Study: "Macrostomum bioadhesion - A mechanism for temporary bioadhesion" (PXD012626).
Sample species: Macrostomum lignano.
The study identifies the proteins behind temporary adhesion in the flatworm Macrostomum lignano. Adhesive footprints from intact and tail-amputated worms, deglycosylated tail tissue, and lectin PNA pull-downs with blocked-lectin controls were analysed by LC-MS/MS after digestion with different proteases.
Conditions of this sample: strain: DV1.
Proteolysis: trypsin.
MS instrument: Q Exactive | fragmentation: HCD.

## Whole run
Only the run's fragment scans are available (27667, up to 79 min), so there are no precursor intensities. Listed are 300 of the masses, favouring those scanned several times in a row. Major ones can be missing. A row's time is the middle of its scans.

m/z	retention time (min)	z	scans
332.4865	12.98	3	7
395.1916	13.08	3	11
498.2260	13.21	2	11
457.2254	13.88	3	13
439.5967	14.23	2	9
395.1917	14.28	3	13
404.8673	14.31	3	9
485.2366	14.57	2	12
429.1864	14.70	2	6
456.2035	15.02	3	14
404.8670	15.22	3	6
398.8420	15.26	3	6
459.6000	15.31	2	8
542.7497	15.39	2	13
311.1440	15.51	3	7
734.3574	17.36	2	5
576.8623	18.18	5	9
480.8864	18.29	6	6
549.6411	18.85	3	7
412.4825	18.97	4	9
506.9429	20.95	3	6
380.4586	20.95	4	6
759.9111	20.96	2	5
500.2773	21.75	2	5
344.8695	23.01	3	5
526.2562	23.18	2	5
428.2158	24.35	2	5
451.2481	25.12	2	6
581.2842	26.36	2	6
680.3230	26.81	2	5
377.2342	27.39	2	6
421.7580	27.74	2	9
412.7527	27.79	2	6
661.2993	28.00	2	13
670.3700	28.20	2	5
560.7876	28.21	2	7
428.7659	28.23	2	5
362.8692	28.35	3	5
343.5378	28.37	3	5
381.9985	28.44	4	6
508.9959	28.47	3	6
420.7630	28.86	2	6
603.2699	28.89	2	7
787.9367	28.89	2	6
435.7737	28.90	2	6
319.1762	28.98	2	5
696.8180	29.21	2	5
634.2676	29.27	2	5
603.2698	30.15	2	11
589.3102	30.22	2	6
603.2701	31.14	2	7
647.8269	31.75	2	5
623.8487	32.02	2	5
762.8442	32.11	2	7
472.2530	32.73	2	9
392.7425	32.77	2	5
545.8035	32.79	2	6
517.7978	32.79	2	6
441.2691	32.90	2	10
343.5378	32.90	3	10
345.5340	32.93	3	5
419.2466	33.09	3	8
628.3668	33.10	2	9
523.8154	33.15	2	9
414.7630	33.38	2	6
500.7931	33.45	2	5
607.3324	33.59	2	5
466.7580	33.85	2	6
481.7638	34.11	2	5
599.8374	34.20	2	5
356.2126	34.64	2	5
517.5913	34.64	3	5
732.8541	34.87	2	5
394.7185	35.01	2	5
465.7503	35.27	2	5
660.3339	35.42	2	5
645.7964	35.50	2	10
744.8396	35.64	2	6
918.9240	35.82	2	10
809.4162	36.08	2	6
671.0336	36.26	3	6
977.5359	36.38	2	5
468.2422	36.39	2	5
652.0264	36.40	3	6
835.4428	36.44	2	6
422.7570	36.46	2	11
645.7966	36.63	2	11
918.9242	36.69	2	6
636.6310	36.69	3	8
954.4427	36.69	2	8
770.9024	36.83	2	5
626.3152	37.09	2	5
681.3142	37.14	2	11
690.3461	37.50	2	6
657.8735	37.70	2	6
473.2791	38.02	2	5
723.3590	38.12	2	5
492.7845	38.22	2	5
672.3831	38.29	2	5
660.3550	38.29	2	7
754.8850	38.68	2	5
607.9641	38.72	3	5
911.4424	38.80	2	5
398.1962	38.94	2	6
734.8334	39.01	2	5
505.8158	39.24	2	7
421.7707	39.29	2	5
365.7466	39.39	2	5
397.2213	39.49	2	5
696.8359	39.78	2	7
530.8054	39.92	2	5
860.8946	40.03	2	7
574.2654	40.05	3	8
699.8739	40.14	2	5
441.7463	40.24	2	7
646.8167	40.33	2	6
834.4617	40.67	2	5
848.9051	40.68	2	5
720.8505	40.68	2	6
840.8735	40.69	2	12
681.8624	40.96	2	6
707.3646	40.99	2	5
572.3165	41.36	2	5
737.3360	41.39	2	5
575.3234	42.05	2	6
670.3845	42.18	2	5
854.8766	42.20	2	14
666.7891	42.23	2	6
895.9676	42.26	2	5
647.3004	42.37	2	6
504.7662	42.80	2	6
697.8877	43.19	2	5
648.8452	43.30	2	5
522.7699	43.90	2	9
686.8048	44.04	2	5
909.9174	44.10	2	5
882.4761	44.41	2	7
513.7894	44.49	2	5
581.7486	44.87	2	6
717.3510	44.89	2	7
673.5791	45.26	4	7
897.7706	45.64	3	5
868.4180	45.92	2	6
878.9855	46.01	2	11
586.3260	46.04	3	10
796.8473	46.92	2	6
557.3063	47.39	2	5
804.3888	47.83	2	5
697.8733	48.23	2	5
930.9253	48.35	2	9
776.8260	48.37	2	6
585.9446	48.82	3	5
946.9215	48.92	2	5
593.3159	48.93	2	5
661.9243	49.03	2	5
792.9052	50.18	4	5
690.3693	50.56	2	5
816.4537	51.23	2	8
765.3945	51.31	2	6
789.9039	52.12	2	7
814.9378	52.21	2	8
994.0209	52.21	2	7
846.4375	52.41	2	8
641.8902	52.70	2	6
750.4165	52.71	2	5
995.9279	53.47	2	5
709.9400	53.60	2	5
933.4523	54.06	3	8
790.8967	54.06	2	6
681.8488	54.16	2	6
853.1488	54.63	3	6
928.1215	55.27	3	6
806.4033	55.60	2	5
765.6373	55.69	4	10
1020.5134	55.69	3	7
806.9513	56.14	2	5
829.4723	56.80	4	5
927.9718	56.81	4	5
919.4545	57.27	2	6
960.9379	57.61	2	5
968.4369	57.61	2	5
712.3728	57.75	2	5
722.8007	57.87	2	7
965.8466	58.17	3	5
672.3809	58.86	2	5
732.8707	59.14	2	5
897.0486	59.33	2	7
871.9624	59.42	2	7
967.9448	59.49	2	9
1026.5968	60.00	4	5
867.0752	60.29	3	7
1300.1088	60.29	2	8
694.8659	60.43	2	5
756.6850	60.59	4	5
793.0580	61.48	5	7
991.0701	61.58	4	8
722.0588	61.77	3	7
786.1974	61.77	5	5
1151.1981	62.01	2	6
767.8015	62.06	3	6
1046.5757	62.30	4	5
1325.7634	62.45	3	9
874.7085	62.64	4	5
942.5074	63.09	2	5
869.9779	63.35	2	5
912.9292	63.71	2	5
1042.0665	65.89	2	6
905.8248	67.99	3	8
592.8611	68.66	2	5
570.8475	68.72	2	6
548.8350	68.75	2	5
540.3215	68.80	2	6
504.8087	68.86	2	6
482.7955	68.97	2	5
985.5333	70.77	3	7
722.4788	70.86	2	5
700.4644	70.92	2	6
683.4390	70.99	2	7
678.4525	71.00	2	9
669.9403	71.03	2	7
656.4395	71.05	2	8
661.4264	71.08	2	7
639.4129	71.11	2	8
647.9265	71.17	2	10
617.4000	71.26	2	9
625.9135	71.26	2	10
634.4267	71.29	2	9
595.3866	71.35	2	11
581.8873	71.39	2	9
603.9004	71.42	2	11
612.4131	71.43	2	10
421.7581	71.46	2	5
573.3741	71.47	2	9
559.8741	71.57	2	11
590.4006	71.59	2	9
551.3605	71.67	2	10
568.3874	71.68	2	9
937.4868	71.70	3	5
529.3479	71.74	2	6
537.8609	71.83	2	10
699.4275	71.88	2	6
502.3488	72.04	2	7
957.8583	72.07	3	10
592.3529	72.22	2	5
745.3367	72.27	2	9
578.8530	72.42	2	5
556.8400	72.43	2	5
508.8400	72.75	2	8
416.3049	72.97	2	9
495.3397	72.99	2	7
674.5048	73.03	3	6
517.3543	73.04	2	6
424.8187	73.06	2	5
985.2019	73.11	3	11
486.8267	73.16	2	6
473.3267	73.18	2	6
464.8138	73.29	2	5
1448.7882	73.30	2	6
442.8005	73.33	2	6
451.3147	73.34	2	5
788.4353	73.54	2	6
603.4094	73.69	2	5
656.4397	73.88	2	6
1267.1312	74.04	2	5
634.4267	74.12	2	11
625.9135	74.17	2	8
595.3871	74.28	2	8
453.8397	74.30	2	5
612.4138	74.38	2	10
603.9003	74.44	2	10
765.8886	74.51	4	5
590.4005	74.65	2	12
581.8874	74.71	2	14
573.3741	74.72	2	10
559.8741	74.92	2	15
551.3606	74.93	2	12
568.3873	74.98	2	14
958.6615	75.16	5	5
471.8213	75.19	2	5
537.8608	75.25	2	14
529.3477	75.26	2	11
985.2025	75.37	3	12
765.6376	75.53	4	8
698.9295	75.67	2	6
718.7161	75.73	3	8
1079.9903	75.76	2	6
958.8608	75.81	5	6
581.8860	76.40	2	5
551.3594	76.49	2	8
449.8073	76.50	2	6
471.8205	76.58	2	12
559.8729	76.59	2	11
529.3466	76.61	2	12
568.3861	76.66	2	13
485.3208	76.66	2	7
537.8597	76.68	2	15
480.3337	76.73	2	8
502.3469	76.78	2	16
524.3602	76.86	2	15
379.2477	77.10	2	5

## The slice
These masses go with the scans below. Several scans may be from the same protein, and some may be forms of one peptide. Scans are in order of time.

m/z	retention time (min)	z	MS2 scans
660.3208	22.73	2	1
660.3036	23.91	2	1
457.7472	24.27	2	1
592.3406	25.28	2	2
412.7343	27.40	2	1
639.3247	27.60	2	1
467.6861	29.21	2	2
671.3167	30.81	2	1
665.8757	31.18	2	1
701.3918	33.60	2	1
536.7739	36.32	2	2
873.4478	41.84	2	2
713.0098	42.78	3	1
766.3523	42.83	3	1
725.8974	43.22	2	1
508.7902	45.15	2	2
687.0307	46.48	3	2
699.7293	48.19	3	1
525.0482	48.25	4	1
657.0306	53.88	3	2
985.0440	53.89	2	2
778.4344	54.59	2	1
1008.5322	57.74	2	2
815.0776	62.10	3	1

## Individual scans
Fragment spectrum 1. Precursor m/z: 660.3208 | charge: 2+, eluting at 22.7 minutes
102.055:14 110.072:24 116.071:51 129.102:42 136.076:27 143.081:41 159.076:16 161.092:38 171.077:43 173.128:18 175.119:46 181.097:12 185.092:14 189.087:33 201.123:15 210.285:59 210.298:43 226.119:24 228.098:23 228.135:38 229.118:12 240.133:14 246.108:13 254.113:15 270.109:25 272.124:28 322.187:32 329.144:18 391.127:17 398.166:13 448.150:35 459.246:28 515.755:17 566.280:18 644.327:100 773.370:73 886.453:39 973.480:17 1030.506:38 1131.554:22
Best match: STTGSLEGQHFR - 0.99
From: SUI1 domain-containing protein (A0A1I8FFB9)
Matched peaks:
m/z 102.055: imm. E
m/z 110.072: imm. H
m/z 159.076: internal TG
m/z 161.092: a2+
m/z 171.077: b2-H2O+
m/z 173.128: internal SL-CO
m/z 175.119: y1+
m/z 189.087: b2+
m/z 201.123: internal SL
m/z 228.098: internal TGS-H2O
m/z 246.108: internal TGS
m/z 272.124: b3-H2O+
m/z 322.187: y2+
m/z 329.144: b4-H2O+
m/z 459.246: y3+
m/z 515.755: y9++
m/z 566.280: y10++
m/z 644.327: y5+
m/z 773.370: y6+
m/z 886.453: y7+
m/z 973.480: y8+
m/z 1030.506: y9+
m/z 1131.554: y10+

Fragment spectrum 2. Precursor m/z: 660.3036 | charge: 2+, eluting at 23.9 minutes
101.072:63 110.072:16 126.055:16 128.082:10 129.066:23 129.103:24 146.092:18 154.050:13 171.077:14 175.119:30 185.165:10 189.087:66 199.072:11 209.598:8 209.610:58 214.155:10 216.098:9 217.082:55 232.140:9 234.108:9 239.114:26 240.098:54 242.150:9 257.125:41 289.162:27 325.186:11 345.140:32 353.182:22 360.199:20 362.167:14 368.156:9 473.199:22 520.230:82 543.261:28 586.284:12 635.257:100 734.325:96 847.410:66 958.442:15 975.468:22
Best match: SEQQLVDC[Carbamidomethyl]AGGR - 0.99
From: SUI1 domain-containing protein (A0A1I8FFB9)
Matched peaks:
m/z 101.072: imm. Q
m/z 129.066: internal AG
m/z 175.119: y1+
m/z 189.087: a2+
m/z 199.072: b2-H2O+
m/z 214.155: internal QL-CO
m/z 217.082: b2+
m/z 232.140: y2+
m/z 242.150: internal QL
m/z 257.125: internal QQ
m/z 289.162: y3+
m/z 345.140: b3+
m/z 360.199: y4+
m/z 473.199: b4+
m/z 520.230: y5+
m/z 543.261: y10-H2O++
m/z 586.284: b5+
m/z 635.257: y6+
m/z 734.325: y7+
m/z 847.410: y8+
m/z 958.442: y9-NH3+
m/z 975.468: y9+

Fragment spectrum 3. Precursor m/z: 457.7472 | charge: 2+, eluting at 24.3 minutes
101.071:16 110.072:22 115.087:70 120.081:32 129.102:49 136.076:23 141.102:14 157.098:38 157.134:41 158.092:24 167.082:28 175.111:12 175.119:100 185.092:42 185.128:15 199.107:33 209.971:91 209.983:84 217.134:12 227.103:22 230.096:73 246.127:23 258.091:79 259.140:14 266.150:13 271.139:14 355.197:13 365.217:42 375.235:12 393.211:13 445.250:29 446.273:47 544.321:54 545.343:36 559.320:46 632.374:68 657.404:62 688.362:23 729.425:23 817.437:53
Best match: PC[Carbamidomethyl]IVNGVR - 0.99
From: Uncharacterized protein (BOX15_Mlig031165g1, A0A267DNS2)
Matched peaks:
m/z 158.092: y1-NH3+
m/z 175.119: y1+
m/z 230.096: a2+
m/z 258.091: b2+
m/z 271.139: internal VNG
m/z 445.250: y4+
m/z 544.321: y5+
m/z 657.404: y6+
m/z 817.437: y7+

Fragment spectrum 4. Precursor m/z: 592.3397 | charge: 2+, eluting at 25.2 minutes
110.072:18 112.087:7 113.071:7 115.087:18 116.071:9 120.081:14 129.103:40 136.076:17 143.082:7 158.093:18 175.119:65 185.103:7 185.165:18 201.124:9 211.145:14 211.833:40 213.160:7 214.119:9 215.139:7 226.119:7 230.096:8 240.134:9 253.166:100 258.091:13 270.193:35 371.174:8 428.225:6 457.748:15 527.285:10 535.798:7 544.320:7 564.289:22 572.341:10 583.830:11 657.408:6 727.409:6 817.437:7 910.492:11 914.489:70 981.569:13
Against scan 3, this peptide measures about 269.18 Da heavier. Shared peaks include that scan's y1+, y5+, y6+ and y7+.
Best match: LRPC[Carbamidomethyl]IVNGVR - 0.99
From: Uncharacterized protein (BOX15_Mlig031165g1, A0A267DNS2)
Matched peaks:
m/z 112.087: imm. R-NH3
m/z 158.093: y1-NH3+
m/z 175.119: y1+
m/z 185.165: internal IV-CO
m/z 213.160: internal IV
m/z 214.119: internal VN
m/z 230.096: internal PC[Carbamidomethyl]-CO
m/z 253.166: b2-NH3+
m/z 258.091: internal PC[Carbamidomethyl]
m/z 270.193: b2+
m/z 371.174: internal PC[Carbamidomethyl]I
m/z 428.225: y4-NH3+
m/z 457.748: y8++
m/z 535.798: y9++
m/z 544.320: y5+
m/z 583.830: precursor-NH3++
m/z 657.408: y6+
m/z 817.437: y7+
m/z 910.492: b8+
m/z 914.489: y8+

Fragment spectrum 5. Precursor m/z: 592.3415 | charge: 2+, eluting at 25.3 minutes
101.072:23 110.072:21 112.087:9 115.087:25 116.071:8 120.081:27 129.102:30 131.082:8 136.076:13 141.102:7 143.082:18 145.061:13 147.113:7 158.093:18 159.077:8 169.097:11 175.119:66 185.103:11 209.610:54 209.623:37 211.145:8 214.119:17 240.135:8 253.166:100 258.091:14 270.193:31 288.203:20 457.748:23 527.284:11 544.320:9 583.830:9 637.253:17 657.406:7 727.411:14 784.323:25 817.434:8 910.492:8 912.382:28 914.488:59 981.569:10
Same precursor as scan 4 and at about the same time. Recurring here: that scan's b2+, b8+, y1+, y5+, y6+, y7+, y8+ and y8++.
Best match: LRPC[Carbamidomethyl]IVNGVR - 0.99
From: Uncharacterized protein (BOX15_Mlig031165g1, A0A267DNS2)
Matched peaks:
m/z 112.087: imm. R-NH3
m/z 158.093: y1-NH3+
m/z 175.119: y1+
m/z 214.119: internal VN
m/z 253.166: b2-NH3+
m/z 258.091: internal PC[Carbamidomethyl]
m/z 270.193: b2+
m/z 457.748: y8++
m/z 544.320: y5+
m/z 583.830: precursor-NH3++
m/z 657.406: y6+
m/z 817.434: y7+
m/z 910.492: b8+
m/z 914.488: y8+

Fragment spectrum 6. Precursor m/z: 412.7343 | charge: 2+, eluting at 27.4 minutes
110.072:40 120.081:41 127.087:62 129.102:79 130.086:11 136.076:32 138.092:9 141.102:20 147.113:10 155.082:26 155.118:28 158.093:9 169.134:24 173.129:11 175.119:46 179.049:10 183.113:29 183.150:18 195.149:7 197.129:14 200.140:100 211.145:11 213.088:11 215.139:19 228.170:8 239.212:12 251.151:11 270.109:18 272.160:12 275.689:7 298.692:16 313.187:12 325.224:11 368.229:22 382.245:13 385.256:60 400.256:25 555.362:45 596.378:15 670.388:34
Best match: GPDGIPIR - 0.95
From: ADF-H domain-containing protein (A0A1I8J914)
Matched peaks:
m/z 127.087: a2+
m/z 155.082: b2+
m/z 158.093: y1-NH3+
m/z 175.119: y1+
m/z 270.109: b3+
m/z 368.229: y3-NH3+
m/z 385.256: y3+
m/z 555.362: y5+
m/z 670.388: y6+

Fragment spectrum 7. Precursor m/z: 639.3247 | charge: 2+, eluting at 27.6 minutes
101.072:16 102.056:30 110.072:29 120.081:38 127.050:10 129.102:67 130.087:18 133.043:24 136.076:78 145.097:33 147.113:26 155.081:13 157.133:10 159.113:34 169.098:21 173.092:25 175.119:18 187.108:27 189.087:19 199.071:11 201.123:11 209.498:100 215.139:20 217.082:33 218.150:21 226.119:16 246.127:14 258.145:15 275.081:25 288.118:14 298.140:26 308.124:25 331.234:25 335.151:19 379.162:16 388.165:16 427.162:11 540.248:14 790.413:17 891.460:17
Best match: VSEATGC[Carbamidomethyl]EILAK - 0.99
From: Cysteine synthase 1 (A0A1I8GQZ5)
Matched peaks:
m/z 102.056: imm. E
m/z 129.102: y1-H2O+
m/z 130.087: y1-NH3+
m/z 133.043: imm. C(cam)
m/z 147.113: y1+
m/z 159.113: a2+
m/z 169.098: b2-H2O+
m/z 187.108: b2+
m/z 201.123: y2-NH3+
m/z 218.150: y2+
m/z 288.118: internal SEA
m/z 298.140: b3-H2O+
m/z 331.234: y3+
m/z 790.413: y7+
m/z 891.460: y8+

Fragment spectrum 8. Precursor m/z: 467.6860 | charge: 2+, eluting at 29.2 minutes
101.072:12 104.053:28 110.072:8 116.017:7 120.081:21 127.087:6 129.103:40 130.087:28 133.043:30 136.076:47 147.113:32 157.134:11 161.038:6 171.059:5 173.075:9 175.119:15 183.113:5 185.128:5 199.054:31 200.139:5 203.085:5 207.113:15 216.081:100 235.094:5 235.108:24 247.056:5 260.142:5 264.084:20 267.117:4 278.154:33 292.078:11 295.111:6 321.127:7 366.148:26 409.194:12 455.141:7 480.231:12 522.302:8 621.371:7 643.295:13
Best match: C[Carbamidomethyl]MYAMMK - 0.99
From: Uncharacterized protein (BOX15_Mlig031165g1, A0A267DNS2)
Matched peaks:
m/z 104.053: imm. M
m/z 129.103: y1-H2O+
m/z 130.087: y1-NH3+
m/z 133.043: a1+
m/z 136.076: imm. Y
m/z 147.113: y1+
m/z 203.085: internal AM
m/z 207.113: internal YA-CO
m/z 235.108: internal YA
m/z 260.142: y2-H2O+
m/z 264.084: a2+
m/z 267.117: internal MY-CO
m/z 278.154: y2+
m/z 292.078: b2+
m/z 295.111: internal MY
m/z 366.148: internal MYA
m/z 409.194: y3+
m/z 455.141: b3+
m/z 480.231: y4+
m/z 643.295: y5+

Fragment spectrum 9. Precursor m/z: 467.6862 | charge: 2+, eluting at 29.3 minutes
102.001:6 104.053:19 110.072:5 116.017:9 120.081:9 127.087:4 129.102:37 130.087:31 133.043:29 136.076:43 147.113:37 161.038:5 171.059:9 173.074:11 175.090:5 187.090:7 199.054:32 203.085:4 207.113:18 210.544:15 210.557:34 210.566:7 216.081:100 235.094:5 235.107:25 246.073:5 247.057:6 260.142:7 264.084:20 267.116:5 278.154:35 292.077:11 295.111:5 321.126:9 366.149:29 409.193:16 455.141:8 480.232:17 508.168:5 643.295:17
Same precursor as scan 8 and at about the same time. The peaks in common include scan 8's b2+, b3+, y1+, y2+, y3+, y4+ and y5+.
Best match: C[Carbamidomethyl]MYAMMK - 0.99
From: Uncharacterized protein (BOX15_Mlig031165g1, A0A267DNS2)
Matched peaks:
m/z 104.053: imm. M
m/z 129.102: y1-H2O+
m/z 130.087: y1-NH3+
m/z 133.043: a1+
m/z 136.076: imm. Y
m/z 147.113: y1+
m/z 175.090: internal AM-CO
m/z 203.085: internal AM
m/z 207.113: internal YA-CO
m/z 235.107: internal YA
m/z 260.142: y2-H2O+
m/z 264.084: a2+
m/z 267.116: internal MY-CO
m/z 278.154: y2+
m/z 292.077: b2+
m/z 295.111: internal MY
m/z 366.149: internal MYA
m/z 409.193: y3+
m/z 455.141: b3+
m/z 480.232: y4+
m/z 508.168: b4-H2O+
m/z 643.295: y5+

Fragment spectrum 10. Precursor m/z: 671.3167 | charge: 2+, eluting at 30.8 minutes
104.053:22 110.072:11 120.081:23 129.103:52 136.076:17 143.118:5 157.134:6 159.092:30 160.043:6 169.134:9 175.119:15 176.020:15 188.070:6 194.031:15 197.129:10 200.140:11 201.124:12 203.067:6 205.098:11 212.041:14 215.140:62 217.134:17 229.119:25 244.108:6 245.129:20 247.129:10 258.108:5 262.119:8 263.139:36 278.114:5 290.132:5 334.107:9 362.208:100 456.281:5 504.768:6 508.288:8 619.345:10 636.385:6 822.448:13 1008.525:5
Best match: SDMWGEKGYIR - 0.90
From: SUI1 domain-containing protein (A0A1I8FFB9)
Matched peaks:
m/z 104.053: imm. M
m/z 136.076: imm. Y
m/z 159.092: imm. W
m/z 175.119: y1+
m/z 203.067: b2+
m/z 334.107: b3+
m/z 504.768: y8++
m/z 508.288: y4+
m/z 636.385: y5+
m/z 822.448: y7+
m/z 1008.525: y8+

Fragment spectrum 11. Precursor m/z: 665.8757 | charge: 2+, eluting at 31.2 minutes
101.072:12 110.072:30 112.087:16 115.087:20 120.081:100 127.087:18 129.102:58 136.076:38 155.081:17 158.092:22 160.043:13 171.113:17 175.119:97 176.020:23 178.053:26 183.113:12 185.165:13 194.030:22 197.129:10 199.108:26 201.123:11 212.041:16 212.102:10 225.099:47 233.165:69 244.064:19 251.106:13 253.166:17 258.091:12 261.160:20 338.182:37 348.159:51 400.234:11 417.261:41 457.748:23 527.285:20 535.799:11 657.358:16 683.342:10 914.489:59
Best match: FLRPC[Carbamidomethyl]IVNGVR - 0.50
From: Uncharacterized protein (BOX15_Mlig031165g1, A0A267DNS2), if the peptide is right
Matched peaks:
m/z 112.087: imm. R-NH3
m/z 120.081: imm. F
m/z 158.092: y1-NH3+
m/z 175.119: y1+
m/z 233.165: a2+
m/z 258.091: internal PC[Carbamidomethyl]
m/z 261.160: b2+
m/z 400.234: b3-NH3+
m/z 417.261: b3+
m/z 457.748: y8++
m/z 535.799: y9++
m/z 657.358: precursor-NH3++
m/z 914.489: y8+

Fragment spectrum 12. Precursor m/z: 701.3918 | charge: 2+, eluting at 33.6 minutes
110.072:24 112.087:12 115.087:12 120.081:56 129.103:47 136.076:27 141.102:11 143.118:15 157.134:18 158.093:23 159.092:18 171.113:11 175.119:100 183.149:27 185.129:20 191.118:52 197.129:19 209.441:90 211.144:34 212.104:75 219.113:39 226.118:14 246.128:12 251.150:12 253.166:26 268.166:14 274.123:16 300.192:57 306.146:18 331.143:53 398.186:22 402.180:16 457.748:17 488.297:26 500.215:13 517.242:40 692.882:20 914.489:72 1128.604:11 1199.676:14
Compared with scan 5, the neutral mass is about 218.10 Da heavier. Recurring here: scan 5's y1+, y8+ and y8++. Moved by the same mass: that scan's b2+ to 488.297 (b4+ here), b8+ to 1128.604 (b10+ here).
Best match: AFLRPC[Carbamidomethyl]IVNGVR - 0.70
From: Uncharacterized protein (BOX15_Mlig031165g1, A0A267DNS2), if the peptide is right
Matched peaks:
m/z 112.087: imm. R-NH3
m/z 120.081: imm. F
m/z 158.093: y1-NH3+
m/z 175.119: y1+
m/z 191.118: a2+
m/z 219.113: b2+
m/z 457.748: y8++
m/z 488.297: b4+
m/z 692.882: precursor-NH3++
m/z 914.489: y8+
m/z 1128.604: b10+

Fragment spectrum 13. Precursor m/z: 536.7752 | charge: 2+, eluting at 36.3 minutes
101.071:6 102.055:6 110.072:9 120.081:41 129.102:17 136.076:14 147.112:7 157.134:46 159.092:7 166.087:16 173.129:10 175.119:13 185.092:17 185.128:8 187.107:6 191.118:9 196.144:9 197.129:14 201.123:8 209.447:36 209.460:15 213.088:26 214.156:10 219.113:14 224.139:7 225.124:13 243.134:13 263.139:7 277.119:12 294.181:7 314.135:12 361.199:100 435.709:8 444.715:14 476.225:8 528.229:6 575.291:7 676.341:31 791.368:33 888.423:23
Best match: ALPDTVDWR - 0.99
From: SUI1 domain-containing protein (A0A1I8FFB9)
Matched peaks:
m/z 157.134: a2+
m/z 159.092: imm. W
m/z 173.129: internal TV-CO
m/z 175.119: y1+
m/z 185.092: internal PD-CO
m/z 185.128: b2+
m/z 201.123: internal TV
m/z 213.088: internal PD
m/z 314.135: internal PDT
m/z 361.199: y2+
m/z 435.709: y7-H2O++
m/z 444.715: y7++
m/z 476.225: y3+
m/z 528.229: internal PDTVD
m/z 575.291: y4+
m/z 676.341: y5+
m/z 791.368: y6+
m/z 888.423: y7+

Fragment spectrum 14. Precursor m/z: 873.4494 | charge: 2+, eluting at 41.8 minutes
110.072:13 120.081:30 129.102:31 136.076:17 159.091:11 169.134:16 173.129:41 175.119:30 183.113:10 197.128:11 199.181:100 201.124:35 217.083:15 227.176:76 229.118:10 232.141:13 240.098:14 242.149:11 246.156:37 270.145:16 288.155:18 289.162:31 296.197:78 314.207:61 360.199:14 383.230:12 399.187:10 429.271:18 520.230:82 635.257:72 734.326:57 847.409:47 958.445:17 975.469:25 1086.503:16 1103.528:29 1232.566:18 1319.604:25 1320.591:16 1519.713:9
Relative to scan 2, the neutral mass is about 426.29 Da heavier. Shared peaks include that scan's y2+, y3+, y4+, y5+, y6+, y7+, y8+ and y9+.
Best match: LLSLSEQQLVDC[Carbamidomethyl]AGGR - 0.99
From: SUI1 domain-containing protein (A0A1I8FFB9)
Matched peaks:
m/z 173.129: internal LS-CO
m/z 175.119: y1+
m/z 183.113: internal LS-H2O
m/z 199.181: a2+
m/z 201.124: internal LS
m/z 217.083: internal SE
m/z 227.176: b2+
m/z 232.141: y2+
m/z 242.149: internal QL
m/z 270.145: internal SLS-H2O
m/z 288.155: internal SLS
m/z 289.162: y3+
m/z 296.197: b3-H2O+
m/z 314.207: b3+
m/z 360.199: y4+
m/z 520.230: y5+
m/z 635.257: y6+
m/z 734.326: y7+
m/z 847.409: y8+
m/z 958.445: y9-NH3+
m/z 975.469: y9+
m/z 1086.503: y10-NH3+
m/z 1103.528: y10+
m/z 1232.566: y11+
m/z 1319.604: y12+
m/z 1519.713: y14+

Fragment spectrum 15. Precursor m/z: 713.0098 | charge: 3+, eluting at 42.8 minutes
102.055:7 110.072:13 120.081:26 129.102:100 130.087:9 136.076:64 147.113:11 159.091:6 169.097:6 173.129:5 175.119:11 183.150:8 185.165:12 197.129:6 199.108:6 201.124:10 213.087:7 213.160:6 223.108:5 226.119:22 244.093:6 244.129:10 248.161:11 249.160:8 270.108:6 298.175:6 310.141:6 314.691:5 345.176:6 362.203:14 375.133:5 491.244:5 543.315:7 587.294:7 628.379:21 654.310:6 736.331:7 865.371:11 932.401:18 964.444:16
Best match: PPDGSLSYDKIVENMENTK - 0.99
From: Uncharacterized protein (BOX15_Mlig031165g1, A0A267DNS2)
Matched peaks:
m/z 102.055: imm. E
m/z 129.102: y1-H2O+
m/z 130.087: y1-NH3+
m/z 136.076: imm. Y
m/z 147.113: y1+
m/z 248.161: y2+
m/z 270.108: internal PDG
m/z 310.141: b3+
m/z 345.176: y3-NH3+
m/z 362.203: y3+
m/z 375.133: internal ENM
m/z 491.244: y4+
m/z 587.294: b11++
m/z 654.310: b7+
m/z 736.331: y6+
m/z 865.371: y7+
m/z 932.401: b9+
m/z 964.444: y8+

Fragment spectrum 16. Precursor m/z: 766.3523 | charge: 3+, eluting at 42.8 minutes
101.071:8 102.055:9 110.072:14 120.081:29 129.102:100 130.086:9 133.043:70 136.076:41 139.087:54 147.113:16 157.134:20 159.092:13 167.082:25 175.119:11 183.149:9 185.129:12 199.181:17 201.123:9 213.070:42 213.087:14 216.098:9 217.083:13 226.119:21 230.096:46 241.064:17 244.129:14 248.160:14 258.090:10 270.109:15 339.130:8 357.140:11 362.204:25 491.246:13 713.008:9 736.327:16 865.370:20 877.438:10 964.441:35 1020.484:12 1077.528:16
Relative to scan 15, the neutral mass is about 160.03 Da heavier. The peaks in common include that scan's y1+, y2+, y3+, y4+, y6+, y7+ and y8+.
Best match: C[Carbamidomethyl]PPDGSLSYDKIVENMENTK - 0.90
From: Uncharacterized protein (BOX15_Mlig031165g1, A0A267DNS2)
Matched peaks:
m/z 102.055: imm. E
m/z 129.102: y1-H2O+
m/z 130.086: y1-NH3+
m/z 133.043: a1+
m/z 136.076: imm. Y
m/z 147.113: y1+
m/z 201.123: internal SL
m/z 213.087: internal PD
m/z 216.098: internal NT
m/z 230.096: a2+
m/z 244.129: internal DK
m/z 248.160: y2+
m/z 258.090: b2+
m/z 270.109: internal PDG
m/z 357.140: internal PDGS
m/z 362.204: y3+
m/z 491.246: y4+
m/z 713.008: y19+++
m/z 736.327: y6+
m/z 865.370: y7+
m/z 964.441: y8+
m/z 1020.484: y18++
m/z 1077.528: y9+

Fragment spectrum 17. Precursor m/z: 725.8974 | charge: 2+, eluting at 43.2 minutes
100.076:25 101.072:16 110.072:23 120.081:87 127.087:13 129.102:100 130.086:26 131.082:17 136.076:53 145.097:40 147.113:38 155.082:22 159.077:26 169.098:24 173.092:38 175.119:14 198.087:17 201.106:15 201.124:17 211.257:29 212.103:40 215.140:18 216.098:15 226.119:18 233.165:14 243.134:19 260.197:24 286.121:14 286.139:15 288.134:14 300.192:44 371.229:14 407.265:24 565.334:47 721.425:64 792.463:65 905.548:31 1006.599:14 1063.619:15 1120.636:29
Best match: ATGTGGTLAGVGTFLK - 0.99
From: Cysteine synthase 1 (A0A1I8GQZ5)
Matched peaks:
m/z 120.081: imm. F
m/z 129.102: y1-H2O+
m/z 130.086: y1-NH3+
m/z 131.082: internal TG-CO
m/z 145.097: a2+
m/z 147.113: y1+
m/z 155.082: b2-H2O+
m/z 159.077: internal TG
m/z 173.092: b2+
m/z 198.087: internal GTG-H2O
m/z 212.103: b3-H2O+
m/z 215.140: internal TL
m/z 216.098: internal GTG
m/z 260.197: y2+
m/z 407.265: y3+
m/z 565.334: y5+
m/z 721.425: y7+
m/z 792.463: y8+
m/z 905.548: y9+
m/z 1006.599: y10+
m/z 1063.619: y11+
m/z 1120.636: y12+

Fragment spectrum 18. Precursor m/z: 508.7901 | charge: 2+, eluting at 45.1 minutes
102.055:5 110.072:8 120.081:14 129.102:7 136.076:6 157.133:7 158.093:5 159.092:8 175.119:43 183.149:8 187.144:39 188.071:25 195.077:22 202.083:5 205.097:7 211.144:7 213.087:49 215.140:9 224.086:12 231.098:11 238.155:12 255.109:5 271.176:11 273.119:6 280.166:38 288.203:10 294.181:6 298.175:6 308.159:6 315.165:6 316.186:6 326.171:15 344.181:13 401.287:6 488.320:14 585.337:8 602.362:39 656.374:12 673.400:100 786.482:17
Best match: [Acetyl]-STLANSLIR - 0.99
From: Cysteine synthase 1 (A0A1I8GQZ5)
Matched peaks:
m/z 102.055: a1+
m/z 158.093: y1-NH3+
m/z 175.119: y1+
m/z 187.144: internal TL-CO
m/z 202.083: internal NS
m/z 213.087: b2-H2O+
m/z 215.140: internal TL
m/z 231.098: b2+
m/z 255.109: internal ANS-H2O
m/z 271.176: y2-NH3+
m/z 273.119: internal ANS
m/z 288.203: y2+
m/z 315.165: internal NSL
m/z 316.186: a3+
m/z 326.171: b3-H2O+
m/z 344.181: b3+
m/z 401.287: y3+
m/z 488.320: y4+
m/z 585.337: y5-NH3+
m/z 602.362: y5+
m/z 656.374: y6-NH3+
m/z 673.400: y6+
m/z 786.482: y7+

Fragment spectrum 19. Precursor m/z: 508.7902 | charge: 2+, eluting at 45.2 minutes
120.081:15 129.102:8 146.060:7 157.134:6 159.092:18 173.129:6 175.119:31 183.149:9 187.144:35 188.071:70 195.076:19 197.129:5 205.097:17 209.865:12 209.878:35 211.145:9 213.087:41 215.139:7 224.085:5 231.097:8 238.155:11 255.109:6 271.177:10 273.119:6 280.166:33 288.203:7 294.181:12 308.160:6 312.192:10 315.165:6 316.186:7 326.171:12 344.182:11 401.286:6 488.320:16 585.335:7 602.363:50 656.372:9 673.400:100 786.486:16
The same precursor as scan 18 and at about the same time. Recurring here: that scan's b3+, y1+, y2+, y3+, y4+, y5+, y6+ and y7+.
Best match: [Acetyl]-STLANSLIR - 0.99
From: Cysteine synthase 1 (A0A1I8GQZ5)
Matched peaks:
m/z 175.119: y1+
m/z 187.144: internal TL-CO
m/z 197.129: internal TL-H2O
m/z 213.087: b2-H2O+
m/z 215.139: internal TL
m/z 231.097: b2+
m/z 255.109: internal ANS-H2O
m/z 271.177: y2-NH3+
m/z 273.119: internal ANS
m/z 288.203: y2+
m/z 315.165: internal NSL
m/z 316.186: a3+
m/z 326.171: b3-H2O+
m/z 344.182: b3+
m/z 401.286: y3+
m/z 488.320: y4+
m/z 585.335: y5-NH3+
m/z 602.363: y5+
m/z 656.372: y6-NH3+
m/z 673.400: y6+
m/z 786.486: y7+

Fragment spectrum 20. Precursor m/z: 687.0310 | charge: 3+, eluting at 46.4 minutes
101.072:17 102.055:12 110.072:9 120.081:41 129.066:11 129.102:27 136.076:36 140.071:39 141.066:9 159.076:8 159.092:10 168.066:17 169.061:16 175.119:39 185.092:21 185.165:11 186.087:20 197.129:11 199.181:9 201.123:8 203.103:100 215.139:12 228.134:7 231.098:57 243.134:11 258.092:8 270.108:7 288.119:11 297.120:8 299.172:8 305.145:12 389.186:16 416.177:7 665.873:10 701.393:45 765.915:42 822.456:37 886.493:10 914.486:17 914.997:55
Best match: TEGQLEAFLRPC[Carbamidomethyl]IVNGVR - 0.90
From: Uncharacterized protein (BOX15_Mlig031165g1, A0A267DNS2)
Matched peaks:
m/z 101.072: imm. Q
m/z 102.055: imm. E
m/z 120.081: imm. F
m/z 175.119: y1+
m/z 186.087: internal GQ
m/z 203.103: a2+
m/z 215.139: internal LE-CO
m/z 231.098: b2+
m/z 243.134: internal LE
m/z 258.092: internal PC[Carbamidomethyl]
m/z 270.108: b3-H2O+
m/z 288.119: b3+
m/z 299.172: internal GQL
m/z 416.177: b4+
m/z 665.873: y11++
m/z 701.393: y12++
m/z 765.915: y13++
m/z 822.456: y14++
m/z 886.493: y15++
m/z 914.486: y8+
m/z 914.997: y16++

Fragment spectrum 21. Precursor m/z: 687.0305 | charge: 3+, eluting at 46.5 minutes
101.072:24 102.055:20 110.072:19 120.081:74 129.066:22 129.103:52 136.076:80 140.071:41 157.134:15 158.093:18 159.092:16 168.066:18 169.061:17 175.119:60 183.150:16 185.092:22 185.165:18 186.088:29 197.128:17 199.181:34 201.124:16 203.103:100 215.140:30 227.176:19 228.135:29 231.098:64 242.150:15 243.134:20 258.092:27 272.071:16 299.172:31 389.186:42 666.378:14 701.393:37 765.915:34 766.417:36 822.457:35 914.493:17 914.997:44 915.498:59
The same precursor as scan 20 and at about the same time. Recurring here: scan 20's b2+, y1+, y8+, y12++, y13++, y14++ and y16++.
Best match: TEGQLEAFLRPC[Carbamidomethyl]IVNGVR - 0.90
From: Uncharacterized protein (BOX15_Mlig031165g1, A0A267DNS2)
Matched peaks:
m/z 101.072: imm. Q
m/z 102.055: imm. E
m/z 120.081: imm. F
m/z 158.093: y1-NH3+
m/z 175.119: y1+
m/z 203.103: a2+
m/z 231.098: b2+
m/z 299.172: internal GQL
m/z 701.393: y12++
m/z 765.915: y13++
m/z 766.417: y13++ M+1
m/z 822.457: y14++
m/z 914.493: y8+
m/z 914.997: y16++
m/z 915.498: y16++ M+1

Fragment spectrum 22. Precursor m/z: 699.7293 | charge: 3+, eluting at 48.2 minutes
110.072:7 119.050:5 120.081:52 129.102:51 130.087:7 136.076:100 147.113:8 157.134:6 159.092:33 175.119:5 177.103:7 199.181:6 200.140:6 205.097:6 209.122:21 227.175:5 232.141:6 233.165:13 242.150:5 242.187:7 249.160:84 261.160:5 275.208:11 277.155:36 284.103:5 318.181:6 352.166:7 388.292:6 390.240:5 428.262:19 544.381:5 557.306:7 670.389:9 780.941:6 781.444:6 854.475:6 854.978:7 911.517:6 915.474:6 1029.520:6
Best match: YLLFGFVNNDKEIGVLKK - 0.90
From: ADF-H domain-containing protein (A0A1I8J914)
Matched peaks:
m/z 120.081: imm. F
m/z 129.102: y1-H2O+
m/z 130.087: y1-NH3+
m/z 136.076: imm. Y
m/z 147.113: y1+
m/z 177.103: internal FG-CO
m/z 199.181: internal LL-CO
m/z 205.097: internal FG
m/z 227.175: internal LL
m/z 233.165: internal LF-CO
m/z 242.187: internal LK
m/z 249.160: a2+
m/z 261.160: internal LF
m/z 275.208: y2+
m/z 277.155: b2+
m/z 318.181: internal LFG
m/z 352.166: internal FGF
m/z 388.292: y3+
m/z 390.240: b3+
m/z 544.381: y5+
m/z 670.389: y12-NH3++
m/z 780.941: y14++
m/z 781.444: y14++ M+1
m/z 854.475: y15++
m/z 854.978: y15++ M+1

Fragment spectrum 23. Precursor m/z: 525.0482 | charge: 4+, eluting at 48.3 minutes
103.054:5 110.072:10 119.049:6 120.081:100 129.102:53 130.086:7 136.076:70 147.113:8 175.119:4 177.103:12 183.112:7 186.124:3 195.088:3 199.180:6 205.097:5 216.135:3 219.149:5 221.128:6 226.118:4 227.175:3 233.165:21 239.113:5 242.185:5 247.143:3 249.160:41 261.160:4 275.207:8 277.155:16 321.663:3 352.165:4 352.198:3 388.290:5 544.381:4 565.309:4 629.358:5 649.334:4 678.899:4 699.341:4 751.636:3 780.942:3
The same neutral mass as scan 22, at another charge and at about the same time. The peaks in common include scan 22's b2+, y1+, y2+, y3+, y5+ and y14++.
Best match: YLLFGFVNNDKEIGVLKK - 0.90
From: ADF-H domain-containing protein (A0A1I8J914)
Matched peaks:
m/z 120.081: imm. F
m/z 129.102: y1-H2O+
m/z 130.086: y1-NH3+
m/z 136.076: imm. Y
m/z 147.113: y1+
m/z 177.103: internal FG-CO
m/z 199.180: internal LL-CO
m/z 205.097: internal FG
m/z 219.149: internal FV-CO
m/z 227.175: internal LL
m/z 233.165: internal LF-CO
m/z 242.185: internal LK
m/z 247.143: internal FV
m/z 249.160: a2+
m/z 261.160: internal LF
m/z 275.207: y2+
m/z 277.155: b2+
m/z 352.165: internal FGF
m/z 388.290: y3+
m/z 544.381: y5+
m/z 629.358: y11++
m/z 678.899: y12++
m/z 780.942: y14++

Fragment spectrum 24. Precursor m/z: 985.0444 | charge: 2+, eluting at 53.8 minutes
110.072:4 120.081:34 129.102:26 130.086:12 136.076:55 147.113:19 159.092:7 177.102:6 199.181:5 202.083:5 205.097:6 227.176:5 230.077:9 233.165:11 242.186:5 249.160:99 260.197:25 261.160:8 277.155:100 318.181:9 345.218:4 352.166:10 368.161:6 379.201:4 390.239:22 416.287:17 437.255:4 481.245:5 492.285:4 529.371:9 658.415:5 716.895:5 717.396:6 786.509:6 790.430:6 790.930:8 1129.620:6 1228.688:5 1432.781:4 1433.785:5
Against scan 23, the neutral mass is about 128.09 Da lighter. Shared peaks include that scan's b2+ and y1+. Shifted by that mass, divided by the ion's charge: scan 23's y3+ to 260.197 (y2+ here), y5+ to 416.287 (y4+ here), y14++ to 716.895 (y13++ here).
Best match: YLLFGFVNNDKEIGVLK - 0.99
From: ADF-H domain-containing protein (A0A1I8J914)
Matched peaks:
m/z 120.081: imm. F
m/z 129.102: y1-H2O+
m/z 130.086: y1-NH3+
m/z 136.076: imm. Y
m/z 147.113: y1+
m/z 177.102: internal FG-CO
m/z 199.181: internal LL-CO
m/z 202.083: internal ND-CO
m/z 205.097: internal FG
m/z 227.176: internal LL
m/z 230.077: internal ND
m/z 233.165: internal LF-CO
m/z 242.186: y2-H2O+
m/z 249.160: a2+
m/z 260.197: y2+
m/z 261.160: internal LF
m/z 277.155: b2+
m/z 318.181: internal LFG
m/z 352.166: internal FGF
m/z 390.239: b3+
m/z 416.287: y4+
m/z 529.371: y5+
m/z 658.415: y6+
m/z 716.895: y13++
m/z 717.396: y13++ M+1
m/z 786.509: y7+
m/z 790.430: y14++
m/z 790.930: y14++ M+1
m/z 1129.620: y10+
m/z 1228.688: y11+
m/z 1432.781: y13+
m/z 1433.785: y13+ M+1

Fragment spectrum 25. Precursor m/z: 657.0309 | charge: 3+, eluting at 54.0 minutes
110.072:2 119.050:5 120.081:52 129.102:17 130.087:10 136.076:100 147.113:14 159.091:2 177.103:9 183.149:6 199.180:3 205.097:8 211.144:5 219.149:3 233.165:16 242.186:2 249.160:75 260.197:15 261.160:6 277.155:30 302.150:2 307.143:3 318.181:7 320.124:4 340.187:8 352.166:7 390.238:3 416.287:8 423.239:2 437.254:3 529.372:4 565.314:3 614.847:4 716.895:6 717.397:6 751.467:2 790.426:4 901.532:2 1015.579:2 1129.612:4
The same neutral mass as scan 24, at another charge and at about the same time. Shared peaks include scan 24's b3+, y1+, y2+, y4+, y5+, y10+, y13++ and y14++.
Best match: YLLFGFVNNDKEIGVLK - 0.99
From: ADF-H domain-containing protein (A0A1I8J914)
Matched peaks:
m/z 120.081: imm. F
m/z 129.102: y1-H2O+
m/z 130.087: y1-NH3+
m/z 136.076: imm. Y
m/z 147.113: y1+
m/z 177.103: internal FG-CO
m/z 205.097: internal FG
m/z 233.165: internal LF-CO
m/z 242.186: y2-H2O+
m/z 249.160: a2+
m/z 260.197: y2+
m/z 261.160: internal LF
m/z 277.155: b2+
m/z 318.181: internal LFG
m/z 352.166: internal FGF
m/z 390.238: b3+
m/z 416.287: y4+
m/z 529.372: y5+
m/z 565.314: y10++
m/z 614.847: y11++
m/z 716.895: y13++
m/z 717.397: y13++ M+1
m/z 790.426: y14++
m/z 901.532: y8+
m/z 1015.579: y9+
m/z 1129.612: y10+

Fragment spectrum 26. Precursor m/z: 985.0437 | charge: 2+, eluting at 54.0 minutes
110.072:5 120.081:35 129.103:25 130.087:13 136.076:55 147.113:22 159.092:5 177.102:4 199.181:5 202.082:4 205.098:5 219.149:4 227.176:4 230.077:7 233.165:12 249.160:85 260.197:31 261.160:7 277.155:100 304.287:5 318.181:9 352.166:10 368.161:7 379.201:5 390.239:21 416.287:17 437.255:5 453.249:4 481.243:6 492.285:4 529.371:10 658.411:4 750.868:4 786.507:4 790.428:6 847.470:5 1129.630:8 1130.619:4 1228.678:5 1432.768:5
The same precursor as scan 24 and at about the same time. The peaks in common include that scan's y1+, y2+, y4+, y5+, y6+, y7+, y10+ and y14++.
Best match: YLLFGFVNNDKEIGVLK - 0.99
From: ADF-H domain-containing protein (A0A1I8J914)
Matched peaks:
m/z 120.081: imm. F
m/z 129.103: y1-H2O+
m/z 130.087: y1-NH3+
m/z 136.076: imm. Y
m/z 147.113: y1+
m/z 177.102: internal FG-CO
m/z 199.181: internal LL-CO
m/z 202.082: internal ND-CO
m/z 205.098: internal FG
m/z 227.176: internal LL
m/z 230.077: internal ND
m/z 233.165: internal LF-CO
m/z 249.160: a2+
m/z 260.197: y2+
m/z 261.160: internal LF
m/z 277.155: b2+
m/z 318.181: internal LFG
m/z 352.166: internal FGF
m/z 390.239: b3+
m/z 416.287: y4+
m/z 529.371: y5+
m/z 658.411: y6+
m/z 786.507: y7+
m/z 790.428: y14++
m/z 1129.630: y10+

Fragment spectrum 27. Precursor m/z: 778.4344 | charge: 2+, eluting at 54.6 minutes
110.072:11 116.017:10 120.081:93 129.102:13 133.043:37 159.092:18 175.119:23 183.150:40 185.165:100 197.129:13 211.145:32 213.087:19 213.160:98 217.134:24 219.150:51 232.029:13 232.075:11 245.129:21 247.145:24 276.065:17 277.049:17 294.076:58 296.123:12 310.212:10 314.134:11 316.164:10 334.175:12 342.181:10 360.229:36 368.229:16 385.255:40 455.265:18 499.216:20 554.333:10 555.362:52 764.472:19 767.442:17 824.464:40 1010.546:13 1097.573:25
Against scan 6, the neutral mass is about 731.40 Da heavier. Recurring here: that scan's y1+, y3+ and y5+.
Best match: LVFVSWGPDGIPIR - 0.99
From: ADF-H domain-containing protein (A0A1I8J914)
Matched peaks:
m/z 120.081: imm. F
m/z 159.092: imm. W
m/z 175.119: y1+
m/z 183.150: internal IP-CO
m/z 185.165: a2+
m/z 211.145: internal IP
m/z 213.087: internal PD
m/z 213.160: b2+
m/z 219.150: internal VF-CO
m/z 247.145: internal VF
m/z 316.164: internal FVS-H2O
m/z 334.175: internal FVS
m/z 360.229: b3+
m/z 368.229: y3-NH3+
m/z 385.255: y3+
m/z 555.362: y5+
m/z 767.442: y7+
m/z 824.464: y8+
m/z 1010.546: y9+
m/z 1097.573: y10+

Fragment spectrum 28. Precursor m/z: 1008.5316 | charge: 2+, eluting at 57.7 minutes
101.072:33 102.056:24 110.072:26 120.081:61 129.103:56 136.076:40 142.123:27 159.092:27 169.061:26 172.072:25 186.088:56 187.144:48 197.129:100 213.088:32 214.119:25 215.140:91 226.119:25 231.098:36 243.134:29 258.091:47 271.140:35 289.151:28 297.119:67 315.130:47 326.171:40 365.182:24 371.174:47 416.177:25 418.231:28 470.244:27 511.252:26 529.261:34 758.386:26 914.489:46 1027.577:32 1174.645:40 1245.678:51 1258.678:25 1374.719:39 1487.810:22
Best match: LTEGQLEAFLRPC[Carbamidomethyl]IVNGV - 0.99
From: Uncharacterized protein (BOX15_Mlig031165g1, A0A267DNS2)
Matched peaks:
m/z 101.072: imm. Q
m/z 102.056: imm. E
m/z 120.081: imm. F
m/z 172.072: internal NG
m/z 186.088: internal GQ
m/z 187.144: a2+
m/z 197.129: b2-H2O+
m/z 213.088: internal TE-H2O
m/z 214.119: internal VN
m/z 215.140: b2+
m/z 231.098: internal TE
m/z 243.134: internal LE
m/z 258.091: internal PC[Carbamidomethyl]
m/z 271.140: y3-H2O+
m/z 289.151: y3+
m/z 297.119: internal EGQ-H2O
m/z 315.130: internal EGQ
m/z 326.171: b3-H2O+
m/z 371.174: internal PC[Carbamidomethyl]I
m/z 416.177: internal TEGQ
m/z 470.244: internal PC[Carbamidomethyl]IV
m/z 511.252: b5-H2O+
m/z 529.261: b5+
m/z 758.386: y7+
m/z 914.489: y8+
m/z 1027.577: y9+
m/z 1174.645: y10+
m/z 1245.678: y11+
m/z 1258.678: b11+
m/z 1374.719: y12+
m/z 1487.810: y13+

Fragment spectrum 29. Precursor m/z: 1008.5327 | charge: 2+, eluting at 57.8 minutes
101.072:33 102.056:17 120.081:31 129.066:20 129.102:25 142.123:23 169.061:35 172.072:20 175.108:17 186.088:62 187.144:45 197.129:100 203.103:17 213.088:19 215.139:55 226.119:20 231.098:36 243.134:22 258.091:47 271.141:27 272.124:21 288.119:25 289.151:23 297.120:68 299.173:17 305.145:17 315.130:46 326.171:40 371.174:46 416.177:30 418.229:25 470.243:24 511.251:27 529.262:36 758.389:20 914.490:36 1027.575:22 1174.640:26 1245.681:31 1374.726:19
The same precursor as scan 28 and at about the same time. The peaks in common include that scan's b5+, y3+, y7+, y8+, y9+, y10+, y11+ and y12+.
Best match: LTEGQLEAFLRPC[Carbamidomethyl]IVNGV - 0.99
From: Uncharacterized protein (BOX15_Mlig031165g1, A0A267DNS2)
Matched peaks:
m/z 101.072: imm. Q
m/z 102.056: imm. E
m/z 120.081: imm. F
m/z 172.072: internal NG
m/z 175.108: y2+
m/z 186.088: internal GQ
m/z 187.144: a2+
m/z 197.129: b2-H2O+
m/z 203.103: internal TE-CO
m/z 213.088: internal TE-H2O
m/z 215.139: b2+
m/z 231.098: internal TE
m/z 243.134: internal LE
m/z 258.091: internal PC[Carbamidomethyl]
m/z 271.141: y3-H2O+
m/z 272.124: y3-NH3+
m/z 288.119: internal TEG
m/z 289.151: y3+
m/z 297.120: internal EGQ-H2O
m/z 299.173: internal GQL
m/z 315.130: internal EGQ
m/z 326.171: b3-H2O+
m/z 371.174: internal PC[Carbamidomethyl]I
m/z 416.177: internal TEGQ
m/z 470.243: internal PC[Carbamidomethyl]IV
m/z 511.251: b5-H2O+
m/z 529.262: b5+
m/z 758.389: y7+
m/z 914.490: y8+
m/z 1027.575: y9+
m/z 1174.640: y10+
m/z 1245.681: y11+
m/z 1374.726: y12+

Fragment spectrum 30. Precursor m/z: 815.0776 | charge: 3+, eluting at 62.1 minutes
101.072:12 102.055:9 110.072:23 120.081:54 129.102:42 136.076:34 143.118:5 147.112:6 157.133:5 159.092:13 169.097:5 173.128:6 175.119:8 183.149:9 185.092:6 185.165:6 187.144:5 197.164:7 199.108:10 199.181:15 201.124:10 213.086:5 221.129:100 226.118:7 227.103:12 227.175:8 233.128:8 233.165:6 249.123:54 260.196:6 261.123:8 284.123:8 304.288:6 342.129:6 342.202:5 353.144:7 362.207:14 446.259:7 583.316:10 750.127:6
Best match: TFLLDPEGSVLYNYFTHGELK - 0.90
From: Cysteine synthase 1 (A0A1I8GQZ5)
Matched peaks:
m/z 102.055: imm. E
m/z 110.072: imm. H
m/z 120.081: imm. F
m/z 129.102: y1-H2O+
m/z 136.076: imm. Y
m/z 147.112: y1+
m/z 185.092: internal DP-CO
m/z 199.108: internal PE-CO
m/z 199.181: internal LL-CO
m/z 213.086: internal DP
m/z 221.129: a2+
m/z 227.103: internal PE
m/z 227.175: internal LL
m/z 249.123: b2+
m/z 260.196: y2+
m/z 284.123: internal PEG
m/z 342.129: internal DPE
m/z 342.202: internal LLD
m/z 362.207: b3+
m/z 446.259: y4+
m/z 583.316: y5+

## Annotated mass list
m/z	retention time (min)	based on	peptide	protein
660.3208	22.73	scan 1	STTGSLEGQHFR	SUI1 domain-containing protein (A0A1I8FFB9)
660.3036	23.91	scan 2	SEQQLVDC[Carbamidomethyl]AGGR	SUI1 domain-containing protein (A0A1I8FFB9)
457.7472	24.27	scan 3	PC[Carbamidomethyl]IVNGVR	Uncharacterized protein (A0A267DNS2)
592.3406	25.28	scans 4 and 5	LRPC[Carbamidomethyl]IVNGVR	Uncharacterized protein (A0A267DNS2)
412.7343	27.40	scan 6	GPDGIPIR	ADF-H domain-containing protein (A0A1I8J914)
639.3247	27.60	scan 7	VSEATGC[Carbamidomethyl]EILAK	Cysteine synthase 1 (A0A1I8GQZ5)
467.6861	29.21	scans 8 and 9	C[Carbamidomethyl]MYAMMK	Uncharacterized protein (A0A267DNS2)
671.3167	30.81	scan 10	SDMWGEKGYIR	SUI1 domain-containing protein (A0A1I8FFB9)
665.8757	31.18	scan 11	FLRPC[Carbamidomethyl]IVNGVR (only a guess)	Uncharacterized protein (A0A267DNS2), if the peptide is right
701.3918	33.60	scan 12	AFLRPC[Carbamidomethyl]IVNGVR (uncertain)	Uncharacterized protein (A0A267DNS2), if the peptide is right
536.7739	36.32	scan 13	ALPDTVDWR	SUI1 domain-containing protein (A0A1I8FFB9)
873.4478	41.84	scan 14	LLSLSEQQLVDC[Carbamidomethyl]AGGR	SUI1 domain-containing protein (A0A1I8FFB9)
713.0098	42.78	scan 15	PPDGSLSYDKIVENMENTK	Uncharacterized protein (A0A267DNS2)
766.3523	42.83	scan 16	C[Carbamidomethyl]PPDGSLSYDKIVENMENTK	Uncharacterized protein (A0A267DNS2)
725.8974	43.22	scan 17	ATGTGGTLAGVGTFLK	Cysteine synthase 1 (A0A1I8GQZ5)
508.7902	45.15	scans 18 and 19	[Acetyl]-STLANSLIR	Cysteine synthase 1 (A0A1I8GQZ5)
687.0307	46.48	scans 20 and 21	TEGQLEAFLRPC[Carbamidomethyl]IVNGVR	Uncharacterized protein (A0A267DNS2)
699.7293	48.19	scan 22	YLLFGFVNNDKEIGVLKK	ADF-H domain-containing protein (A0A1I8J914)
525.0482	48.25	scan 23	YLLFGFVNNDKEIGVLKK	ADF-H domain-containing protein (A0A1I8J914)
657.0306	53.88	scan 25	YLLFGFVNNDKEIGVLK	ADF-H domain-containing protein (A0A1I8J914)
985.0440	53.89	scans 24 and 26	YLLFGFVNNDKEIGVLK	ADF-H domain-containing protein (A0A1I8J914)
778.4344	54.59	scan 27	LVFVSWGPDGIPIR	ADF-H domain-containing protein (A0A1I8J914)
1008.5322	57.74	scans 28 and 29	LTEGQLEAFLRPC[Carbamidomethyl]IVNGV	Uncharacterized protein (A0A267DNS2)
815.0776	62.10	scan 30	TFLLDPEGSVLYNYFTHGELK	Cysteine synthase 1 (A0A1I8GQZ5)

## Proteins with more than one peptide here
- Scans 1, 2, 10, 13 and 14: 5 peptides of SUI1 domain-containing protein (A0A1I8FFB9). These scans cover residues 584-592, 613-624, 629-644 and 772-782 of its 802 residues.
- Scans 3, 4, 5, 8, 9, 15, 16, 20, 21, 28 and 29: 7 peptides of Uncharacterized protein (BOX15_Mlig031165g1, A0A267DNS2). These scans cover residues 26-64 and 91-97 of its 120 residues. Scans 11 and 12 may belong here too.
- Scans 6, 22, 23, 24, 25, 26 and 27: 4 peptides of ADF-H domain-containing protein (A0A1I8J914). These scans cover residues 30-47 and 91-104 of its 152 residues.
- Scans 7, 17, 18, 19 and 30: 4 peptides of Cysteine synthase 1 (A0A1I8GQZ5). These scans cover residues 312-320, 338-349, 494-509 and 517-537 of its 1386 residues.